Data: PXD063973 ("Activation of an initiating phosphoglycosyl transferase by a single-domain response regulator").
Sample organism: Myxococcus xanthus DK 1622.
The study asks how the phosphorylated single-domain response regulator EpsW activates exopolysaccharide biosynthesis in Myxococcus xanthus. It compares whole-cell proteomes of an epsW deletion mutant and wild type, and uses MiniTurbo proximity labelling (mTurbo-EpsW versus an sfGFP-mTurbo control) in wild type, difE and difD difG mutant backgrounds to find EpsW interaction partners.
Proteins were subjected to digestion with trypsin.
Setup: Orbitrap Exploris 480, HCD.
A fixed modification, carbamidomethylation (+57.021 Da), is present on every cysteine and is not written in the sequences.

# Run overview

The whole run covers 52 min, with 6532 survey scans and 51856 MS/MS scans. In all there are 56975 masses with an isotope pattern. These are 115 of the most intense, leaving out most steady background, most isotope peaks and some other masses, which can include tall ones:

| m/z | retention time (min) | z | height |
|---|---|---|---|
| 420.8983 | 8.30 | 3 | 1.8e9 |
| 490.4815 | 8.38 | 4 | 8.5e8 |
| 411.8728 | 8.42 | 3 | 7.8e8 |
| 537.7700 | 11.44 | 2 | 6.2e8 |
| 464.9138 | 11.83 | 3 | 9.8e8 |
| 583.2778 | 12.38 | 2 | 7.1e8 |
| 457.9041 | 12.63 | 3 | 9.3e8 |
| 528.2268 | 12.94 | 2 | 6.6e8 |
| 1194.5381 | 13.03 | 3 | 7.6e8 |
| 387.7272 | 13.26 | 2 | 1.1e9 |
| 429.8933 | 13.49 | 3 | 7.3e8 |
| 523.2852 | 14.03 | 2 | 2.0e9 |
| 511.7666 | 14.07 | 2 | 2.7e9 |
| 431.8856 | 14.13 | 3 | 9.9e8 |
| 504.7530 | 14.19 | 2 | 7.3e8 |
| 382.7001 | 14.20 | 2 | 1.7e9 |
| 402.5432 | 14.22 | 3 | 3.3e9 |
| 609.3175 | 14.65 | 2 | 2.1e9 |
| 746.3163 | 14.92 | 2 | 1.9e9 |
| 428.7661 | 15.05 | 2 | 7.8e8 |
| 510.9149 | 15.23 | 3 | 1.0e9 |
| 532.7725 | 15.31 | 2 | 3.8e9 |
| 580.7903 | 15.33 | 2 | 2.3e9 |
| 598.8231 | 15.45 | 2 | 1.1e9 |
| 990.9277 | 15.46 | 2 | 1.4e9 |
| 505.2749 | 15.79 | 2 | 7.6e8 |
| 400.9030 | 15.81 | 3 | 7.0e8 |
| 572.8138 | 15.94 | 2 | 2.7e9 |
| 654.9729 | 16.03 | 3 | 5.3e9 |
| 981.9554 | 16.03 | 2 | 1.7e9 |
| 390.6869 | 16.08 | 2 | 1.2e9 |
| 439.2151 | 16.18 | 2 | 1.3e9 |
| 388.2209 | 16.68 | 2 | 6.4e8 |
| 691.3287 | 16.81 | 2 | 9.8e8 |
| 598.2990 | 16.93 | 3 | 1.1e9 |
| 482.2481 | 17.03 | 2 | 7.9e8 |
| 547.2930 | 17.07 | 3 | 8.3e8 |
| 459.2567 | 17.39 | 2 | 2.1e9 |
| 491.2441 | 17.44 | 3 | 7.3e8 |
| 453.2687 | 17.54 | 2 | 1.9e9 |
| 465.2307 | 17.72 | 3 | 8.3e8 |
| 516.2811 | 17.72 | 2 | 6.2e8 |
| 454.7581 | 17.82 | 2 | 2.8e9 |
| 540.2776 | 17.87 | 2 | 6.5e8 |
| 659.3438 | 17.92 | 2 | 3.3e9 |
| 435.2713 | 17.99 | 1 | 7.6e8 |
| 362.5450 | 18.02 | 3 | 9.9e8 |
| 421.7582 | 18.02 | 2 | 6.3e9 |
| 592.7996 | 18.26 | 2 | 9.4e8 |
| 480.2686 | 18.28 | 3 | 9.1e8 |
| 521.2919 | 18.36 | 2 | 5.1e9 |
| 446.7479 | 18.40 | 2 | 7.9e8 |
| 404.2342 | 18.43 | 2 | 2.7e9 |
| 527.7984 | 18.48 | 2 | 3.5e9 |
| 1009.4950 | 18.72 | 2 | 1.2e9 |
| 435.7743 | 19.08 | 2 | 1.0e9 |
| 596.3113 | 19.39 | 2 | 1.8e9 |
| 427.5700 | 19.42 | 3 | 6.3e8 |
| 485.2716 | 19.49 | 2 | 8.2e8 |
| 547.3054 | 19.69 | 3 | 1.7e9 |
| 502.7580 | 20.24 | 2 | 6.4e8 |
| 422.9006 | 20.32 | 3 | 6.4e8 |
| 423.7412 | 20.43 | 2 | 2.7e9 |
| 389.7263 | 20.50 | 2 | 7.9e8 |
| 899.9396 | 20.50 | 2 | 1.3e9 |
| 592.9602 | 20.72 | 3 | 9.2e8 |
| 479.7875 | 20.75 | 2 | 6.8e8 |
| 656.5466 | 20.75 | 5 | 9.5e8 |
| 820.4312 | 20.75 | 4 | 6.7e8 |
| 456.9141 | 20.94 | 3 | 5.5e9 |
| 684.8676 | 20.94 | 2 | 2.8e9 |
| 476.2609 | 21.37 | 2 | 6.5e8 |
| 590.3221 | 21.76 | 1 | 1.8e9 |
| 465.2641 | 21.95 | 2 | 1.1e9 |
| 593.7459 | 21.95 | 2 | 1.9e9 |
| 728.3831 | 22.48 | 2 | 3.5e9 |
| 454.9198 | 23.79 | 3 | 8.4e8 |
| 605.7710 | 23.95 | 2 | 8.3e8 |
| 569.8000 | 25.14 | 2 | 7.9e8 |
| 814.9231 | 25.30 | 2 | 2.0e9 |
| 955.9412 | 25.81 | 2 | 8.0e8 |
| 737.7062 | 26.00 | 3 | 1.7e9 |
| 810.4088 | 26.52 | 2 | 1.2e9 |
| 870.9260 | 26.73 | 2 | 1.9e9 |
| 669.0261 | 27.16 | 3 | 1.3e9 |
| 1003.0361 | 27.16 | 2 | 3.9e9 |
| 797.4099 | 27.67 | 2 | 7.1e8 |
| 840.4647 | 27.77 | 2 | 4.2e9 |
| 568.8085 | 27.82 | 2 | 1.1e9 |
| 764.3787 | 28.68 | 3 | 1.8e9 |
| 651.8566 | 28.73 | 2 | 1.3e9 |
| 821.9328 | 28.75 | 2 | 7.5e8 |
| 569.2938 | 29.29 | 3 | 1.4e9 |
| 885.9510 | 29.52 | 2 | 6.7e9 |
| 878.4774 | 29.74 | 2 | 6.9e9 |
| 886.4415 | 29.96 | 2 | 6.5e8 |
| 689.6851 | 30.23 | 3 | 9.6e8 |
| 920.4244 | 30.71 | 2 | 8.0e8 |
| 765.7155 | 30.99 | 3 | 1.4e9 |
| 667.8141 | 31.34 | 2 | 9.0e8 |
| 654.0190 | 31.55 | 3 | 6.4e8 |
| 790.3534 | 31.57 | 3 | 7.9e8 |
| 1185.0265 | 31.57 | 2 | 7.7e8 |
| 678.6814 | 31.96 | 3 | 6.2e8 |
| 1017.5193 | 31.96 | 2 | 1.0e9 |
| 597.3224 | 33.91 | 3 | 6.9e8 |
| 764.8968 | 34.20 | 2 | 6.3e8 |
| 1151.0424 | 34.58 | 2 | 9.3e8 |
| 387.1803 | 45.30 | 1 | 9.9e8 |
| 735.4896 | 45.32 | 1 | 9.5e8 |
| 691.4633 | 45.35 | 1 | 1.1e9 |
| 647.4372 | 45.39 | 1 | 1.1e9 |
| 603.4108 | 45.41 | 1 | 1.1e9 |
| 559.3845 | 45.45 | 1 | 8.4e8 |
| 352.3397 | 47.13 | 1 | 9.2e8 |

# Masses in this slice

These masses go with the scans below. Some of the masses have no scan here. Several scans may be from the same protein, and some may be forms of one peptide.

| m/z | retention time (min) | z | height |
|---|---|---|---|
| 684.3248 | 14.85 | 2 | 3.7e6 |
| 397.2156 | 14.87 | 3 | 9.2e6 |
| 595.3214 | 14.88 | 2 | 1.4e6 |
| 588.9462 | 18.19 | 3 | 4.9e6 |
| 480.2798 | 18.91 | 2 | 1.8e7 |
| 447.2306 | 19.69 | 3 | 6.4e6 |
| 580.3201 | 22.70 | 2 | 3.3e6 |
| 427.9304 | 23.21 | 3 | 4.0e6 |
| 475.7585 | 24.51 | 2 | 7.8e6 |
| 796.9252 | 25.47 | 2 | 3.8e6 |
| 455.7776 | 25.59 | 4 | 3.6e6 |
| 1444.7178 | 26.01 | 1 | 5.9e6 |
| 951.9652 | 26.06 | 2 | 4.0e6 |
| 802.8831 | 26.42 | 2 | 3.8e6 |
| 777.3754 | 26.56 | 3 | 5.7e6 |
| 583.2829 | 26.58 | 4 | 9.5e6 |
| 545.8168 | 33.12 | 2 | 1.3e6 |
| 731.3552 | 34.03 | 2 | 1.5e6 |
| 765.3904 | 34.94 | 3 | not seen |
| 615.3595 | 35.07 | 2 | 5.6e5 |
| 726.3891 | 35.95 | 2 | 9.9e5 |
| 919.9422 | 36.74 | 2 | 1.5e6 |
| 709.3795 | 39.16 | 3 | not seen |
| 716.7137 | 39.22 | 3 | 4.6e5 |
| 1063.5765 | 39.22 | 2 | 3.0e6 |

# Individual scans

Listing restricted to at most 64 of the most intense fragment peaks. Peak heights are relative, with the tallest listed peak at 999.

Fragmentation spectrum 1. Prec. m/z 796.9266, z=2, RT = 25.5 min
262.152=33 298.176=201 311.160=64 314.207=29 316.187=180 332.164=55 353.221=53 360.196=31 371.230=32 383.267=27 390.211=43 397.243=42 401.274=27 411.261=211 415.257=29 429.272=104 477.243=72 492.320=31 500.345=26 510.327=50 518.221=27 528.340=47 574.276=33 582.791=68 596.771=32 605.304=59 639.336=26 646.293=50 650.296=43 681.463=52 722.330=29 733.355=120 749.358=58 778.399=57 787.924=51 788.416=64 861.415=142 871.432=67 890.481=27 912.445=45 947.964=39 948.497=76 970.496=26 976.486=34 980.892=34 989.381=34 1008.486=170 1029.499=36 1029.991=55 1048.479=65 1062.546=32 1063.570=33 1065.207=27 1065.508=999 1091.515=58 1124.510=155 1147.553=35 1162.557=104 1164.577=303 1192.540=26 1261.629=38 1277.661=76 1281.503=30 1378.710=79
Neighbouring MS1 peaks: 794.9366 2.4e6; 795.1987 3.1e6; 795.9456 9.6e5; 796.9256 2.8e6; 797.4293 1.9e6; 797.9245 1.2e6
Suggested sequence: TLTLVGFQQQSGASR
Est. probability: 99%
Other contenders: none in contention
Fragment annotation: 262.152 y2, 390.211 y4, 477.243 y5, 605.304 y6, 733.355 y7, 861.415 y8, 1008.486 y9, 1065.508 y10, 1164.577 y11, 582.791 y11(2+), 1277.661 y12, 639.336 y12(2+), 1378.710 y13, 316.187 b3, 429.272 b4, 528.340 b5, 1048.479 y10-17, 1147.553 y11-17, 574.276 y11-17(2+), 298.176 b3-18, 411.261 b4-18, 510.327 b5-18, 401.274 a4, 500.345 a5, 787.924 parent-18(2+), 788.416 parent-17(2+), 314.207 internal TLV, 371.230 internal TLVG

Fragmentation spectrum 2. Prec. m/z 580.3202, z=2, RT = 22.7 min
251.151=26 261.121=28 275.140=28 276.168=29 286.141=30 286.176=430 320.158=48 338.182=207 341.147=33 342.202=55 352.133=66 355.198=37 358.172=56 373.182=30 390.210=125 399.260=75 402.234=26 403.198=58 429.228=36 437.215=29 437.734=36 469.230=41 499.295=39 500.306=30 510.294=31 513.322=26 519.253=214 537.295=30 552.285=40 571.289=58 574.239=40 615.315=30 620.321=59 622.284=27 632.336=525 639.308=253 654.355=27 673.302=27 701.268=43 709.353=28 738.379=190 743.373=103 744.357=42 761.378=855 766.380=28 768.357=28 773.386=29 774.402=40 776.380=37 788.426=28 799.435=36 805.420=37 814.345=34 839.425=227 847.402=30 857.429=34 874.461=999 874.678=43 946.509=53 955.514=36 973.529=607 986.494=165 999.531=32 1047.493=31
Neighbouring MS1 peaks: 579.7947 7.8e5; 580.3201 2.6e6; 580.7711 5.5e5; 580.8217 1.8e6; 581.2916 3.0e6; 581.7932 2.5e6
Suggested sequence: SVVLELENTR
Est. probability: 99%
Other contenders: none in contention
Fragment annotation: 276.168 y2, 390.210 y3, 519.253 y4, 632.336 y5, 761.378 y6, 874.461 y7, 437.734 y7(2+), 973.529 y8, 286.176 b3, 399.260 b4, 373.182 y3-17, 615.315 y5-17, 743.373 y6-18, 744.357 y6-17, 857.429 y7-17, 955.514 y8-18, 510.294 b5-18, 342.202 internal VLE

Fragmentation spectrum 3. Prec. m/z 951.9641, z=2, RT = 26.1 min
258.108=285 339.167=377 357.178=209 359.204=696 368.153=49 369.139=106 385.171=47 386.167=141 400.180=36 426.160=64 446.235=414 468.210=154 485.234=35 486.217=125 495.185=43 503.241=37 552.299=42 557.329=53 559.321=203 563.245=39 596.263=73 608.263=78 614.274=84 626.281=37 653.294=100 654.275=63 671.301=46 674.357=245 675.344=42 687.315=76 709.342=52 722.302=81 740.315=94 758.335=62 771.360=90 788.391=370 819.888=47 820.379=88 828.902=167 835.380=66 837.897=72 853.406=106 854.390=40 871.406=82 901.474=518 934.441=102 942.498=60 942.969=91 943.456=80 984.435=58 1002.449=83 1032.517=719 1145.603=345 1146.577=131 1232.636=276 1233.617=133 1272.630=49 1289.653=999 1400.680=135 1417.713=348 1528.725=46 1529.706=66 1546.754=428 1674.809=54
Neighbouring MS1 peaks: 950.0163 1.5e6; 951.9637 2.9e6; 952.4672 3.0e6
Suggested sequence: EVQEQGSLMLNDLSPSR
Est. probability: 99%
Other contenders: none in contention
Fragment annotation: 359.204 y3, 446.235 y4, 559.321 y5, 788.391 y7, 901.474 y8, 1032.517 y9, 1145.603 y10, 1232.636 y11, 1289.653 y12, 1417.713 y13, 1546.754 y14, 1674.809 y15, 357.178 b3, 486.217 b4, 614.274 b5, 671.301 b6, 758.335 b7, 871.406 b8, 1002.449 b9, 771.360 y7-17, 1272.630 y12-17, 1400.680 y13-17, 1528.725 y14-18, 828.902 y15-18(2+), 339.167 b3-18, 468.210 b4-18, 596.263 b5-18, 653.294 b6-18, 654.275 b6-17, 740.315 b7-18, 853.406 b8-18, 854.390 b8-17, 984.435 b9-18, 942.969 parent-18(2+), 943.456 parent-17(2+), 258.108 internal QE, 386.167 internal QEQ, 485.234 internal VQEQ

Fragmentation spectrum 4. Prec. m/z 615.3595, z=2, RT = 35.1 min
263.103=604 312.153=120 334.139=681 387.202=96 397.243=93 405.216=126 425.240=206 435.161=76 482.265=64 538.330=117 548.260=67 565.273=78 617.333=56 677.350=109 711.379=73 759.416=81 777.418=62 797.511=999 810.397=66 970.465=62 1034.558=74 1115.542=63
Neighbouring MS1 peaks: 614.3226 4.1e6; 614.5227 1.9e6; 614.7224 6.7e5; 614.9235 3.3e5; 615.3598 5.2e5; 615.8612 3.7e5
Suggested sequence: FDAVPVDIILK
Est. probability: 70%
Other contenders: none in contention
Fragment annotation: 797.511 y7, 263.103 b2, 334.139 b3, 312.153 internal PVD, 425.240 internal PVDI

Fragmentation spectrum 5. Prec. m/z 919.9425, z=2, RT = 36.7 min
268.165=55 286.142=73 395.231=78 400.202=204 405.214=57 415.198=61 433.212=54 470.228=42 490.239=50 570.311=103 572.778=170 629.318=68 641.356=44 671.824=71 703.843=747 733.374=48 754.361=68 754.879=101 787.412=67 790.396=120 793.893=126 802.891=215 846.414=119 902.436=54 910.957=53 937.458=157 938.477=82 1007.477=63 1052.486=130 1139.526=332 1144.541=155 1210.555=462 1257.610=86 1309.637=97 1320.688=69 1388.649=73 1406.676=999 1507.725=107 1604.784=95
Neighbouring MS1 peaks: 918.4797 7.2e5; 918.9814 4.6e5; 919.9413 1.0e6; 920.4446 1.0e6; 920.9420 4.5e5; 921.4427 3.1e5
Suggested sequence: FSPTPVASDFGYGLHLM
Est. probability: 99%
Other contenders: none in contention
Fragment annotation: 400.202 y3, 570.311 y5, 733.374 y6, 790.396 y7, 937.458 y8, 1052.486 y9, 1139.526 y10, 1210.555 y11, 1309.637 y12, 1406.676 y13, 703.843 y13(2+), 1507.725 y14, 754.361 y14(2+), 1604.784 y15, 802.891 y15(2+), 846.414 y16(2+), 433.212 b4, 629.318 b6, 787.412 b8, 902.436 b9, 1388.649 y13-18, 793.893 y15-18(2+), 415.198 b4-18, 405.214 a4, 268.165 internal PVA, 286.142 internal SPT, 395.231 internal PTPV, 470.228 internal PVASD

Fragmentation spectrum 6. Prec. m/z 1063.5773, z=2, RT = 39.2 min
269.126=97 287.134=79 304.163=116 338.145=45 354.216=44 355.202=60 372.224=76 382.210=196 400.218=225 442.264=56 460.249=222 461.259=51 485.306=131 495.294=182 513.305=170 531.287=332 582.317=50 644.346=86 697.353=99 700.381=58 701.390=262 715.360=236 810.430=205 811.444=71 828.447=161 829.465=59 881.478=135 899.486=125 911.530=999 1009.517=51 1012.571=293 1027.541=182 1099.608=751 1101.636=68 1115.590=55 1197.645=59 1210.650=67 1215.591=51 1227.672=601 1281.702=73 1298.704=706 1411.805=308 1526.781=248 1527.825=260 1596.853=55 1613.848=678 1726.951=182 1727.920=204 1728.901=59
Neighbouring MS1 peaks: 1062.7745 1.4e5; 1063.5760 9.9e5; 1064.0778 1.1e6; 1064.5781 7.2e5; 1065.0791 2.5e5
Suggested sequence: AAGSLLSDLAQSTPLGLAGVER
Est. probability: 99%
Other contenders: none in contention
Fragment annotation: 304.163 y2, 460.249 y4, 531.287 y5, 701.390 y7, 911.530 y9, 1012.571 y10, 1099.608 y11, 1227.672 y12, 1298.704 y13, 1411.805 y14, 1613.848 y16, 1726.951 y17, 287.134 b4, 400.218 b5, 513.305 b6, 715.360 b8, 828.447 b9, 899.486 b10, 1027.541 b11, 1210.650 y12-17, 269.126 b4-18, 382.210 b5-18, 495.294 b6-18, 582.317 b7-18, 697.353 b8-18, 810.430 b9-18, 881.478 b10-18, 1009.517 b11-18, 372.224 a5, 485.306 a6

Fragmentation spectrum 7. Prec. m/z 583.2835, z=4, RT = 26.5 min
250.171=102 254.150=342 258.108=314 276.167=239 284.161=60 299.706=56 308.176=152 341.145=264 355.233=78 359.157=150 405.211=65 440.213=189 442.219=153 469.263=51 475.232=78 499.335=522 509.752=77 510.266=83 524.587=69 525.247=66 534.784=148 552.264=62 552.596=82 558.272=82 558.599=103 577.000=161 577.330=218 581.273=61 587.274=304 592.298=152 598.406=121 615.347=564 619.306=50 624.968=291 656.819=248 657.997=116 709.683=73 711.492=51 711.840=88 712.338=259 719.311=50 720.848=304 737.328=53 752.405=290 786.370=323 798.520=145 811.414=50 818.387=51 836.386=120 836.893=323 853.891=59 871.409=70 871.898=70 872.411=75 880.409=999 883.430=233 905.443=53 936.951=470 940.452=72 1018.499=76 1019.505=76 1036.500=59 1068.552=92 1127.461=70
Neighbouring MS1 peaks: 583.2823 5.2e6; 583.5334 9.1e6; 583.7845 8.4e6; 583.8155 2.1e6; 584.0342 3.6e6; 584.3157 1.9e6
Suggested sequence: DAATVISTMQEDMGKHPIETR
Est. probability: 99%
Other contenders: none in contention
Fragment annotation: 276.167 y2, 405.211 y3, 615.347 y5, 308.176 y5(2+), 752.405 y6, 469.263 y8(2+), 534.784 y9(2+), 592.298 y10(2+), 656.819 y11(2+), 720.848 y12(2+), 786.370 y13(2+), 524.587 y13(3+), 836.893 y14(2+), 880.409 y15(2+), 587.274 y15(3+), 936.951 y16(2+), 624.968 y16(3+), 657.997 y17(3+), 258.108 b3, 359.157 b4, 711.840 y12-18(2+), 712.338 y12-17(2+), 871.409 y15-18(2+), 871.898 y15-17(2+), 341.145 b4-18, 440.213 b5-18, 872.411 b9-18

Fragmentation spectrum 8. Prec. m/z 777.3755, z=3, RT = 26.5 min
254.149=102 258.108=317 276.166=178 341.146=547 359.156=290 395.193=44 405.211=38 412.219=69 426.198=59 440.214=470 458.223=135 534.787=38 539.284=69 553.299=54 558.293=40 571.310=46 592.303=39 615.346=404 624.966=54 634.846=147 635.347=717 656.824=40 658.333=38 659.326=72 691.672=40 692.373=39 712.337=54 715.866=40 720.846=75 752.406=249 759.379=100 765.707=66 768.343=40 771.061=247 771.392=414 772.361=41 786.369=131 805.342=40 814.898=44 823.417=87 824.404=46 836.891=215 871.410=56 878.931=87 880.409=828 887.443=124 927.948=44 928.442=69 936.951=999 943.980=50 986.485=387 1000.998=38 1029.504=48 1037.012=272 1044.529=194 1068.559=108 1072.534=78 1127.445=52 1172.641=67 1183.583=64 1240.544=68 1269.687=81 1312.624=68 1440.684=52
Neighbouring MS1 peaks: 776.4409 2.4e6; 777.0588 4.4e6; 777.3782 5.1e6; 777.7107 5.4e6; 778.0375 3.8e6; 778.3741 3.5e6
Same neutral mass as scan 7, at another charge and at about the same time. Recurring here: that scan's y9(2+), y10(2+), y11(2+), y12(2+), y13(2+), y14(2+), y15(2+) and y16(2+).
Suggested sequence: DAATVISTMQEDMGKHPIETR
Est. probability: 99%
Other contenders: none in contention
Fragment annotation: 276.166 y2, 405.211 y3, 615.346 y5, 752.406 y6, 1068.559 y9, 534.787 y9(2+), 1183.583 y10, 592.303 y10(2+), 1312.624 y11, 656.824 y11(2+), 1440.684 y12, 720.846 y12(2+), 786.369 y13(2+), 836.891 y14(2+), 880.409 y15(2+), 936.951 y16(2+), 986.485 y17(2+), 1037.012 y18(2+), 691.672 y18(3+), 1072.534 y19(2+), 258.108 b3, 359.156 b4, 458.223 b5, 571.310 b6, 658.333 b7, 759.379 b8, 712.337 y12-17(2+), 871.410 y15-18(2+), 927.948 y16-18(2+), 928.442 y16-17(2+), 341.146 b4-18, 440.214 b5-18, 553.299 b6-18

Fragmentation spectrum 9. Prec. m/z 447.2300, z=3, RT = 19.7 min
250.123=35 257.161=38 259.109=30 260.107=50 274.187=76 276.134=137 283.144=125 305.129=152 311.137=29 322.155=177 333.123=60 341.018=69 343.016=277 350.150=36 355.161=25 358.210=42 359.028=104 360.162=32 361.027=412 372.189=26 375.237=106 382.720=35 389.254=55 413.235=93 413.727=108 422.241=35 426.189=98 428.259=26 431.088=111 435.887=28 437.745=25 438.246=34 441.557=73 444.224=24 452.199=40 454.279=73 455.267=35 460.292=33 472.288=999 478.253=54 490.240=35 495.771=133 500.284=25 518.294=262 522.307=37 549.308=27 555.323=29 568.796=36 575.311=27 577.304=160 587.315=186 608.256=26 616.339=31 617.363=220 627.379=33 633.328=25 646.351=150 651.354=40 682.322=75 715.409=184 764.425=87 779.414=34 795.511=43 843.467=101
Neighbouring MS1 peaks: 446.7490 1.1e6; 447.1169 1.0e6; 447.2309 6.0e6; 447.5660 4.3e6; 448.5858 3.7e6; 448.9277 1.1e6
Suggested sequence: WYFQKDPTVR
Est. probability: 99%
Other contenders: none in contention
Fragment annotation: 274.187 y2, 375.237 y3, 472.288 y4, 587.315 y5, 715.409 y6, 358.210 y6(2+), 843.467 y7, 422.241 y7(2+), 495.771 y8(2+), 577.304 y9(2+), 350.150 b2, 257.161 y2-17, 454.279 y4-18, 455.267 y4-17, 413.235 y7-18(2+), 413.727 y7-17(2+), 568.796 y9-17(2+), 608.256 b4-17, 426.189 b6-17(2+), 322.155 a2, 441.557 parent-17(3+), 276.134 internal FQ, 283.144 internal YF-28, 311.137 internal YF, 372.189 internal QKD

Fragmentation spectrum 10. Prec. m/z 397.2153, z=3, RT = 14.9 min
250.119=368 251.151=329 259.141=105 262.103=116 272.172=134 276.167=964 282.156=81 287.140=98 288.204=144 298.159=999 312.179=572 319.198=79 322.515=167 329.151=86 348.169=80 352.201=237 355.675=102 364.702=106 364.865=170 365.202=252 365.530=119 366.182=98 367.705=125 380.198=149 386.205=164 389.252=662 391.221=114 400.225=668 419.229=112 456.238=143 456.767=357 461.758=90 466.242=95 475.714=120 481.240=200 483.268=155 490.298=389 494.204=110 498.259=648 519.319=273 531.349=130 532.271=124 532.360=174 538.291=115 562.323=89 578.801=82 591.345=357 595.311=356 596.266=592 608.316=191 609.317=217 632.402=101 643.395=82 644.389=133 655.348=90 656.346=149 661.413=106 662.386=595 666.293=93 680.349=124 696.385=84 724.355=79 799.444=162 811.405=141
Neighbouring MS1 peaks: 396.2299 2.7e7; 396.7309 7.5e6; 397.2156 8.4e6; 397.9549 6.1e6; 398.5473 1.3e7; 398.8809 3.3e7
Suggested sequence: NYLHATTLTR
Est. probability: 99%
Other contenders: none in contention
Fragment annotation: 276.167 y2, 389.252 y3, 490.298 y4, 591.345 y5, 662.386 y6, 799.444 y7, 400.225 y7(2+), 456.767 y8(2+), 538.291 y9(2+), 259.141 y2-17, 391.221 y7-18(2+), 250.119 a2

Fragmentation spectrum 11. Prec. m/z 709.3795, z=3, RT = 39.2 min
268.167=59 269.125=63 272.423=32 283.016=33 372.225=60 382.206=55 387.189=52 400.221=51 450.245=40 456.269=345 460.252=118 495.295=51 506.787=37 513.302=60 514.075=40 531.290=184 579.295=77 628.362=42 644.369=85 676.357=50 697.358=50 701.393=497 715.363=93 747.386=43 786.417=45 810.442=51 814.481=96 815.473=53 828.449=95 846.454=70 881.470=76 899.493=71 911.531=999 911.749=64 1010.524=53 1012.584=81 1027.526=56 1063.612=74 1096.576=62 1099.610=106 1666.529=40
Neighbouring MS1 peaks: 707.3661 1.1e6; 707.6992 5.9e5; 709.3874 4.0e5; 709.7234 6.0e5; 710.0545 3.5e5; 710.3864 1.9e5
The same neutral mass as scan 6, at another charge and at about the same time. Recurring here: scan 6's b10, b11, y4, y5, y7, y9, y10 and y11.
Suggested sequence: AAGSLLSDLAQSTPLGLAGVER
Est. probability: 90%
Other contenders: none in contention
Fragment annotation: 460.252 y4, 531.290 y5, 644.369 y6, 701.393 y7, 814.481 y8, 911.531 y9, 456.269 y9(2+), 1012.584 y10, 506.787 y10(2+), 1099.610 y11, 400.221 b5, 513.302 b6, 715.363 b8, 828.449 b9, 899.493 b10, 1027.526 b11, 269.125 b4-18, 382.206 b5-18, 495.295 b6-18, 697.358 b8-18, 810.442 b9-18, 881.470 b10-18, 1010.524 b11-17, 1096.576 b12-18, 372.225 a5, 268.167 internal PLG, 387.189 internal SDLA

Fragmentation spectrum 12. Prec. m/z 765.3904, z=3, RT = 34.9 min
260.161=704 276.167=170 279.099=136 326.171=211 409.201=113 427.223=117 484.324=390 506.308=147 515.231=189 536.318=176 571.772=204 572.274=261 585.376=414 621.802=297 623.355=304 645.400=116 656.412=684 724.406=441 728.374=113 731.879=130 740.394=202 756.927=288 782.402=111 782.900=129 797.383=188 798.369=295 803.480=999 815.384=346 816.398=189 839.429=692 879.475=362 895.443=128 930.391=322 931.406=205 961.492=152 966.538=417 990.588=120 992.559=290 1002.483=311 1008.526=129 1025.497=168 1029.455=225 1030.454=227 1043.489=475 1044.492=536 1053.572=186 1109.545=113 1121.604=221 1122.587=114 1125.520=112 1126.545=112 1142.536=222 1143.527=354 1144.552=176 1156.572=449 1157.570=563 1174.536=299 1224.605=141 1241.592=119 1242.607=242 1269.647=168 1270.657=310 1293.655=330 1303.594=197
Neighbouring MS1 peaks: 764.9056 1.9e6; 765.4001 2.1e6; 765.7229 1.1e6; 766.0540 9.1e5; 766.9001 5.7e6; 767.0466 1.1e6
Suggested sequence: VDASNNTLPLDTSYFATPVLR
Est. probability: 90%
Other contenders: none in contention
Fragment annotation: 484.324 y4, 585.376 y5, 656.412 y6, 803.480 y7, 966.538 y8, 1053.572 y9, 1269.647 y11, 740.394 y13(2+), 961.492 y17(2+), 815.384 b8, 1241.592 b12, 731.879 y13-17(2+), 797.383 b8-18, 798.369 b8-17, 326.171 internal PLD
Probably co-isolated: AILAHPEFIEGDYDTSFLTR [z=3] - 276.167 y2, 506.308 b5, 536.318 y4, 623.355 y5, 839.429 y7, 879.475 b8, 992.559 b9, 1002.483 y8, 1121.604 b10, 1174.536 y10

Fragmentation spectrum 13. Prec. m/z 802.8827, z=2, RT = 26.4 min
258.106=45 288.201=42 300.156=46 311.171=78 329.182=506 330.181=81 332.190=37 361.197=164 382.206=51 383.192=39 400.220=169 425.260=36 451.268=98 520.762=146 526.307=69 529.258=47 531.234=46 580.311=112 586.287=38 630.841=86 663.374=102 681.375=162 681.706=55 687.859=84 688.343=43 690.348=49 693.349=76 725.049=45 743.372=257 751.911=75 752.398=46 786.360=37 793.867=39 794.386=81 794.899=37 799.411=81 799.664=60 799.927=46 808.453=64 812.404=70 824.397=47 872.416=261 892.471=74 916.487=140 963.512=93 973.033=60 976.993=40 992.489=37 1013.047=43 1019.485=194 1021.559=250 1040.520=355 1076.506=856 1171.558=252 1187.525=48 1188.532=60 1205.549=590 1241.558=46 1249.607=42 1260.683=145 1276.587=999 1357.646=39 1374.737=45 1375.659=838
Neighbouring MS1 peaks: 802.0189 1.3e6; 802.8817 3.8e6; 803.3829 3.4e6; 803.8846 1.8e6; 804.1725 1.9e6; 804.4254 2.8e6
Suggested sequence: TQVAEGFEYEYLR
Est. probability: 99%
Other contenders: none in contention
Fragment annotation: 288.201 y2, 451.268 y3, 580.311 y4, 743.372 y5, 872.416 y6, 1019.485 y7, 1076.506 y8, 1205.549 y9, 1276.587 y10, 1375.659 y11, 329.182 b3, 400.220 b4, 529.258 b5, 586.287 b6, 1188.532 y9-17, 1357.646 y11-18, 311.171 b3-18, 382.206 b4-18, 383.192 b4-17, 300.156 internal VAE

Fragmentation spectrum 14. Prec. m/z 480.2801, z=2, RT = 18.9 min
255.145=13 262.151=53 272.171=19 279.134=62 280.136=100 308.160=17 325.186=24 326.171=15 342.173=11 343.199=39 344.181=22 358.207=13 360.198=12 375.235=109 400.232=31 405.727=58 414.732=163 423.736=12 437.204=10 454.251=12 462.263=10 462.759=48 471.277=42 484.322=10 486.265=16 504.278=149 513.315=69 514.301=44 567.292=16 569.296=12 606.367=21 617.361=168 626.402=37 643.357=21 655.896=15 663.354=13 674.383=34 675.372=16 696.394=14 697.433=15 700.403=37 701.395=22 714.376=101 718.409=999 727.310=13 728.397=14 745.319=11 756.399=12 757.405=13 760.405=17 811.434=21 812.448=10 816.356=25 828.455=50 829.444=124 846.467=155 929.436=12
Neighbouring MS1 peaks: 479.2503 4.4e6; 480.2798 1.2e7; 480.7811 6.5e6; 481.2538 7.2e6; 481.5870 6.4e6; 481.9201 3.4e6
Suggested sequence: IQTLELSR
Est. probability: 99%
Other contenders: none in contention
Fragment annotation: 262.151 y2, 375.235 y3, 504.278 y4, 617.361 y5, 718.409 y6, 846.467 y7, 423.736 y7(2+), 343.199 b3, 358.207 y3-17, 486.265 y4-18, 700.403 y6-18, 828.455 y7-18, 829.444 y7-17, 414.732 y7-18(2+), 325.186 b3-18, 326.171 b3-17, 471.277 parent-18(2+), 344.181 internal TLE
Probably co-isolated: KAPDMDSALIQPR [z=3] - 272.171 y2, 400.232 y3, 513.315 y4, 626.402 y5, 697.433 y6, 745.319 b7, 816.356 b8, 929.436 b9

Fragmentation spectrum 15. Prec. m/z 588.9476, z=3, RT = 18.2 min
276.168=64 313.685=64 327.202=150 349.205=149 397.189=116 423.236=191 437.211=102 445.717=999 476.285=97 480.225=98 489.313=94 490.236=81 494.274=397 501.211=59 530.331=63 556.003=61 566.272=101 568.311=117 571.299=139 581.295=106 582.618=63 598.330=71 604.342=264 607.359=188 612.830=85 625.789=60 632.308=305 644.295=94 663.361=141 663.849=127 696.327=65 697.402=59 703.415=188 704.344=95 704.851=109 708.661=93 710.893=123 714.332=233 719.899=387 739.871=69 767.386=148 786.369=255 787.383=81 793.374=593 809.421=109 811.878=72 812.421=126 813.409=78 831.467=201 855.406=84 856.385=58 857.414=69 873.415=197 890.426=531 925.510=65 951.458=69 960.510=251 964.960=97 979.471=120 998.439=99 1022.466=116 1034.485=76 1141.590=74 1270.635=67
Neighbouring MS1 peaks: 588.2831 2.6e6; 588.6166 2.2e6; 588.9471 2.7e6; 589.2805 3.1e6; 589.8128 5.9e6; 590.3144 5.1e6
Suggested sequence: AAAEKAEDPDCLAFTR
Est. probability: 90%
Other contenders: none in contention
Fragment annotation: 276.168 y2, 423.236 y3, 494.274 y4, 607.359 y5, 767.386 y6, 979.471 y8, 490.236 y8(2+), 811.878 y14(2+), 786.369 b8, 998.439 b10
Probably co-isolated: GM[Oxidation]KGELPGSPPDFEASK [z=3] - 581.295 y5, 632.308 b6, 696.327 y6, 793.374 y7, 873.415 b9, 890.426 y8, 1034.485 y10

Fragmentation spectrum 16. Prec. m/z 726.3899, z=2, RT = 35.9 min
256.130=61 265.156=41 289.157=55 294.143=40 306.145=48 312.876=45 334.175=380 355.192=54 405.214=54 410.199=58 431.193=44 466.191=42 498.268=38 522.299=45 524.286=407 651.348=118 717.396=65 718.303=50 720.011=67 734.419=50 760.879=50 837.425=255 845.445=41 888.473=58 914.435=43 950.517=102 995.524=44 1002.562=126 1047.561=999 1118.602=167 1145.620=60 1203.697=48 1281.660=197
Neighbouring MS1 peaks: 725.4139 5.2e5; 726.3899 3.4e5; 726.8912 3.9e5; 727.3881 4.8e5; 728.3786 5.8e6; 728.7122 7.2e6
Suggested sequence: AVYAPIWEAYLR
Est. probability: 99%
Other contenders: none in contention
Fragment annotation: 522.299 y4, 651.348 y5, 837.425 y6, 950.517 y7, 1047.561 y8, 524.286 y8(2+), 1118.602 y9, 1281.660 y10, 334.175 b3, 405.214 b4

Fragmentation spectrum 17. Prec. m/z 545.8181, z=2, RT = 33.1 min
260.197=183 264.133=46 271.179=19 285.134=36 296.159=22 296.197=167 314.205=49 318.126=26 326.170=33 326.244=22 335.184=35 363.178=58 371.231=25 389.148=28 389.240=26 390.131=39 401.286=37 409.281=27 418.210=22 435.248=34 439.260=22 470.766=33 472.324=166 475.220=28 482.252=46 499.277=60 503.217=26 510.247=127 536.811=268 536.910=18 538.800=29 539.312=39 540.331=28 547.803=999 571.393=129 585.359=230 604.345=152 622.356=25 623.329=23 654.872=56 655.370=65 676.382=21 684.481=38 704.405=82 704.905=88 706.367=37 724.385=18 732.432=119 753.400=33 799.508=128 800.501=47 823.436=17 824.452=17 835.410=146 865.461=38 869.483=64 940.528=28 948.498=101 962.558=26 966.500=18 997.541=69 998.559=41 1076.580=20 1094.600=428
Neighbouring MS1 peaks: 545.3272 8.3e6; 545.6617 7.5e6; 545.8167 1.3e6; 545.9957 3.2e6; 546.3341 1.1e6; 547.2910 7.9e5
Suggested sequence: QYDLVALLR
Est. probability: 99%
Other contenders: none in contention
Fragment annotation: 401.286 y3, 472.324 y4, 571.393 y5, 684.481 y6, 799.508 y7, 962.558 y8, 271.179 y2-17, 389.148 b3-18, 390.131 b3-17, 503.217 b4-17, 264.133 a2, 536.811 parent-18(2+)
Probably co-isolated: LLVTLPGAHFPVELK [z=3] - 260.197 y2, 326.244 b3, 389.240 y3, 585.359 y5, 732.432 y6, 869.483 y7, 940.528 y8, 997.541 y9, 1094.600 y10

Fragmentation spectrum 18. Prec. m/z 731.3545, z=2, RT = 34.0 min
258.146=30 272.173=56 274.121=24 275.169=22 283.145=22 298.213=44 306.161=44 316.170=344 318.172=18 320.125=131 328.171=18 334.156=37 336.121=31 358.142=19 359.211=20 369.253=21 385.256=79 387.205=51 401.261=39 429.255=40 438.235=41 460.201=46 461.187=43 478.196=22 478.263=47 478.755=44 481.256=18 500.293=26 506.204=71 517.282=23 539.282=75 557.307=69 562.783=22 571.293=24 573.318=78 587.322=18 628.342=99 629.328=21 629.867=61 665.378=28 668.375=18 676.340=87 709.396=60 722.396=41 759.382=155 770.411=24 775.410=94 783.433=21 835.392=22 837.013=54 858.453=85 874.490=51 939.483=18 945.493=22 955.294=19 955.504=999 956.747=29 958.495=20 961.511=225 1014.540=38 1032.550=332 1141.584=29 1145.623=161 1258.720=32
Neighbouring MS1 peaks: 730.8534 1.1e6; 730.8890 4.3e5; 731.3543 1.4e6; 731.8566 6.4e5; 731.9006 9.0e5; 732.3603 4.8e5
Suggested sequence: not identified

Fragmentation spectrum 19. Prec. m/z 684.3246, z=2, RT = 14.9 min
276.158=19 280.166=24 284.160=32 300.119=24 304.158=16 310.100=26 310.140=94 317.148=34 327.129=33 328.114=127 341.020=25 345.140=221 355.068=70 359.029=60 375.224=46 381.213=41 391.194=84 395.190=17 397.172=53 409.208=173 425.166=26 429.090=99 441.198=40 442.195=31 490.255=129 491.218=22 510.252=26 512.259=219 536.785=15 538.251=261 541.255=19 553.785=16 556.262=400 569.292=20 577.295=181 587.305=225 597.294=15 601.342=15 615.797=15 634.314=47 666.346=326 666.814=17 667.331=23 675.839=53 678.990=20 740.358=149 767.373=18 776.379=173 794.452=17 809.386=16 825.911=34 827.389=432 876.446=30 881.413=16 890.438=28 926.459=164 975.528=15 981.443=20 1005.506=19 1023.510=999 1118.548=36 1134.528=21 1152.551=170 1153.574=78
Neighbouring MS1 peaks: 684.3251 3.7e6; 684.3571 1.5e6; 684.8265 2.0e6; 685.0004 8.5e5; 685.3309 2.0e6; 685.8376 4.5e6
Suggested sequence: TNEPVSYSVSER
Est. probability: 99%
Other contenders: none in contention
Fragment annotation: 304.158 y2, 391.194 y3, 577.295 y5, 740.358 y6, 827.389 y7, 926.459 y8, 1023.510 y9, 512.259 y9(2+), 1152.551 y10, 345.140 b3, 442.195 b4, 809.386 y7-18, 1005.506 y9-18, 327.129 b3-18, 328.114 b3-17, 425.166 b4-17, 317.148 a3, 284.160 internal PVS

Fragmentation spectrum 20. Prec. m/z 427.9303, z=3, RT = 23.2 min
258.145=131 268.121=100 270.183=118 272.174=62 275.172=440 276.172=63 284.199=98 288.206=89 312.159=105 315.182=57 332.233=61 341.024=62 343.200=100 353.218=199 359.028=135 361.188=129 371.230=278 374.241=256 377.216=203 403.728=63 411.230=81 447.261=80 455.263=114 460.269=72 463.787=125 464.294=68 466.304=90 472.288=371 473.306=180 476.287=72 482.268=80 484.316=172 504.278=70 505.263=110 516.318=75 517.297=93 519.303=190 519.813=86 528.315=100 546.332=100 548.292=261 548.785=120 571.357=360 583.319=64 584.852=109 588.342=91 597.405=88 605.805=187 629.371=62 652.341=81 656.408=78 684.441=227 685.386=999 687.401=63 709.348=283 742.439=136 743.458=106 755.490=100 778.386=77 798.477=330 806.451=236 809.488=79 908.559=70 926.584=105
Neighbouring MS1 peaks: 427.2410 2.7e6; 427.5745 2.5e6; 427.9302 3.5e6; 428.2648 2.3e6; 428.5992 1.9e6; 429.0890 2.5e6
Suggested sequence: LLEKLPDVVAGK
Est. probability: 99%
Other contenders: none in contention
Fragment annotation: 275.172 y3, 374.241 y4, 473.306 y5, 588.342 y6, 685.386 y7, 343.200 y7(2+), 798.477 y8, 926.584 y9, 463.787 y9(2+), 528.315 y10(2+), 584.852 y11(2+), 484.316 b4, 597.405 b5, 809.488 b7, 908.559 b8, 258.145 y3-17, 519.303 y10-18(2+), 466.304 b4-18, 270.183 internal VVA, 312.159 internal PDV, 353.218 internal LEK-18, 371.230 internal LEK, 411.230 internal PDVV, 482.268 internal PDVVA
Probably co-isolated: FVNILM[Oxidation]VDGKK [z=3] - 332.233 y3, 361.188 b3, 447.261 y4, 546.332 y5, 806.451 y7

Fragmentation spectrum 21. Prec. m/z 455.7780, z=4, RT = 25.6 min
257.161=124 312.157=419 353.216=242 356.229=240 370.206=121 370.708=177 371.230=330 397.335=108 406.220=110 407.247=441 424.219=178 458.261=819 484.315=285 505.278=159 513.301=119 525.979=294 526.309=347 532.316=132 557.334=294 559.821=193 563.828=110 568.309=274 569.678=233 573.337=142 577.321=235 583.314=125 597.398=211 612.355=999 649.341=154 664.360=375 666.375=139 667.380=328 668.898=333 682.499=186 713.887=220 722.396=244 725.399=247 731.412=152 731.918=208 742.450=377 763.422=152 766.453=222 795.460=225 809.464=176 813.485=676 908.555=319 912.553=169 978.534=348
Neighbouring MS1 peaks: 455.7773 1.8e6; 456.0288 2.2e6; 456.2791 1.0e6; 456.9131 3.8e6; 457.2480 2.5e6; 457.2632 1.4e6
Compared with scan 20, the neutral mass is about 538.31 Da heavier. Shared peaks include scan 20's b4, b5 and b8. Shifted by that mass, divided by the ion's charge: scan 20's y3 to 813.485 (y8 here), y4 to 912.553 (y9 here), y7(2+) to 612.355 (y12(2+) here).
Suggested sequence: LLEKLPDVVAGKVPDVK
Est. probability: 99%
Other contenders: none in contention
Fragment annotation: 458.261 y4, 557.334 y5, 742.450 y7, 813.485 y8, 407.247 y8(2+), 912.553 y9, 563.828 y11(2+), 612.355 y12(2+), 668.898 y13(2+), 569.678 y16(3+), 484.315 b4, 597.398 b5, 908.555 b8, 257.161 internal AGK, 312.157 internal PDV, 356.229 internal VAGK, 371.230 internal LEK

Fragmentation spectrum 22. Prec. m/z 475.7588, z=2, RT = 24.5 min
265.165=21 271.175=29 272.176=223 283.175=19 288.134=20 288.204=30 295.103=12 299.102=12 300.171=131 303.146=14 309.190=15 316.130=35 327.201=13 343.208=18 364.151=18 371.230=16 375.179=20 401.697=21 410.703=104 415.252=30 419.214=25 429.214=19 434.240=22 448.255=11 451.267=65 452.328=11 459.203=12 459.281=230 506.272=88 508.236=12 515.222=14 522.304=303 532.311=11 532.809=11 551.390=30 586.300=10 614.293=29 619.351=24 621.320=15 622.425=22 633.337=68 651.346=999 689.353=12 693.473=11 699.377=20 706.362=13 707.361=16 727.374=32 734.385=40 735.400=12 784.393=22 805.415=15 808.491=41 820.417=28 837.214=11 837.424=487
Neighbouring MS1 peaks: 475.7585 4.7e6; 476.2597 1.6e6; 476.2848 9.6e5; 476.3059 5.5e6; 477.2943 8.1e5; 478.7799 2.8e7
Compared with scan 16, this peptide measures about 501.26 Da lighter. Recurring here: scan 16's y4, y5 and y6.
Suggested sequence: IWEAYLR
Est. probability: 99%
Other contenders: none in contention
Fragment annotation: 288.204 y2, 451.267 y3, 522.304 y4, 651.346 y5, 837.424 y6, 419.214 y6(2+), 300.171 b2, 429.214 b3, 271.175 y2-17, 434.240 y3-17, 633.337 y5-18, 410.703 y6-17(2+), 272.176 a2, 288.134 internal WE-28, 316.130 internal WE, 364.151 internal EAY

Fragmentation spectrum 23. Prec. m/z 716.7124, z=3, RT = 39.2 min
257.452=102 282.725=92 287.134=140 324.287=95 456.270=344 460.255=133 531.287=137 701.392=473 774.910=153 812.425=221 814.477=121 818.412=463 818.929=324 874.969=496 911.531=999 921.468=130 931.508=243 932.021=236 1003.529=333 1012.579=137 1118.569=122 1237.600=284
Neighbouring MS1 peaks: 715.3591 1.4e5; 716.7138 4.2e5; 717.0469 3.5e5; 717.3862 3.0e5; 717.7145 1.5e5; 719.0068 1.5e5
Relative to scan 6, this peptide measures about 21.98 Da heavier. Shared peaks include scan 6's b4, y4, y5, y7, y9 and y10. Shifted by that mass: that scan's b10 to 921.468.
Suggested sequence: AAGSLLSDLAQSTPLGLAGVER and a sodium ion in place of a proton (+21.982 Da), position not fixed by the fragments
Est. probability: 90%
Other contenders: none in contention
Fragment annotation: 460.255 y4, 531.287 y5, 701.392 y7, 814.477 y8, 911.531 y9, 456.270 y9(2+), 1012.579 y10, 774.910 y15(2+), 818.412 y16(2+), 874.969 y17(2+), 931.508 y18(2+), 1003.529 y20(2+), 287.134 b4, 921.468 b10, 1237.600 b13

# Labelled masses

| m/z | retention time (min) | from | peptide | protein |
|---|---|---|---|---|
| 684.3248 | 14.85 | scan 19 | TNEPVSYSVSER | AMIN domain-containing protein (Q1D8U9) |
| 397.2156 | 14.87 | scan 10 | NYLHATTLTR | Uncharacterized protein (Q1D5E0) |
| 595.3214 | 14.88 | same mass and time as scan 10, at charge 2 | NYLHATTLTR | Uncharacterized protein (Q1D5E0) |
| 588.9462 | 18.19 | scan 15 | AAAEKAEDPDCLAFTR | Phosphotransferase (Q1DAQ2) |
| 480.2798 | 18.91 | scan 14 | IQTLELSR | Uncharacterized protein (Q1D5E0) |
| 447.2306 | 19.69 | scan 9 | WYFQKDPTVR | Uncharacterized protein (Q1D5E0) |
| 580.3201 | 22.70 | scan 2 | SVVLELENTR | AMIN domain-containing protein (Q1D8U9) |
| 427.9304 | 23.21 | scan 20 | LLEKLPDVVAGK | Uncharacterized protein (Q1D5E0) |
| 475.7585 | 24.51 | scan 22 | IWEAYLR | Uncharacterized protein (Q1D5E0) |
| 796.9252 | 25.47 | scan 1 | TLTLVGFQQQSGASR | AMIN domain-containing protein (Q1D8U9) |
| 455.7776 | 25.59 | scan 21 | LLEKLPDVVAGKVPDVK | Uncharacterized protein (Q1D5E0) |
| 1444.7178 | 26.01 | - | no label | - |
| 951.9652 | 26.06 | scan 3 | EVQEQGSLMLNDLSPSR | Uncharacterized protein (Q1D5E0) |
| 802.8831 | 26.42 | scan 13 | TQVAEGFEYEYLR | Uncharacterized protein (Q1D5E0) |
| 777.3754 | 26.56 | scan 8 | DAATVISTMQEDMGKHPIETR | Uncharacterized protein (Q1D5E0) |
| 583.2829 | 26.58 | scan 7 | DAATVISTMQEDMGKHPIETR | Uncharacterized protein (Q1D5E0) |
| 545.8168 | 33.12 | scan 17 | QYDLVALLR | Phosphotransferase (Q1DAQ2) |
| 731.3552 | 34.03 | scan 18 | no label | - |
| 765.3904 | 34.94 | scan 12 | VDASNNTLPLDTSYFATPVLR | AMIN domain-containing protein (Q1D8U9) |
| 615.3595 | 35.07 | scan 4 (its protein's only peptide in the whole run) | FDAVPVDIILK (uncertain) | AB hydrolase-1 domain-containing protein (Q1D8V0), if the peptide is right (rests on one peptide) |
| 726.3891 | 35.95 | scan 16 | AVYAPIWEAYLR | Uncharacterized protein (Q1D5E0) |
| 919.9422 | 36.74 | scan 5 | FSPTPVASDFGYGLHLM | Uncharacterized protein (Q1D5E0) |
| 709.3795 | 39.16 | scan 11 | AAGSLLSDLAQSTPLGLAGVER | Uncharacterized protein (Q1D5E0) |
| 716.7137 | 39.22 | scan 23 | AAGSLLSDLAQSTPLGLAGVER, carrying a sodium ion in place of a proton (+21.982 Da) at an undetermined site | Uncharacterized protein (Q1D5E0) |
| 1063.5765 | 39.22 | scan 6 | AAGSLLSDLAQSTPLGLAGVER | Uncharacterized protein (Q1D5E0) |

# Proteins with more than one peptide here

- Scans 1, 2, 12 and 19: 4 peptides of AMIN domain-containing protein (MXAN_2707, Q1D8U9). These scans cover residues 395-409, 414-425 and 428-458 of its 498 residues.
- Scans 3, 5, 6, 7, 8, 9, 10, 11, 13, 14, 16, 20, 21, 22 and 23: 12 peptides of Uncharacterized protein (MXAN_3953, Q1D5E0). These scans cover residues 79-95, 436-448, 498-507, 575-591, 621-641, 658-665, 690-718, 725-734 and 812-833 of its 857 residues.
- Scans 15 and 17: 2 peptides of Phosphotransferase (MXAN_2042, Q1DAQ2). These scans cover residues 136-151 and 235-243 of its 346 residues.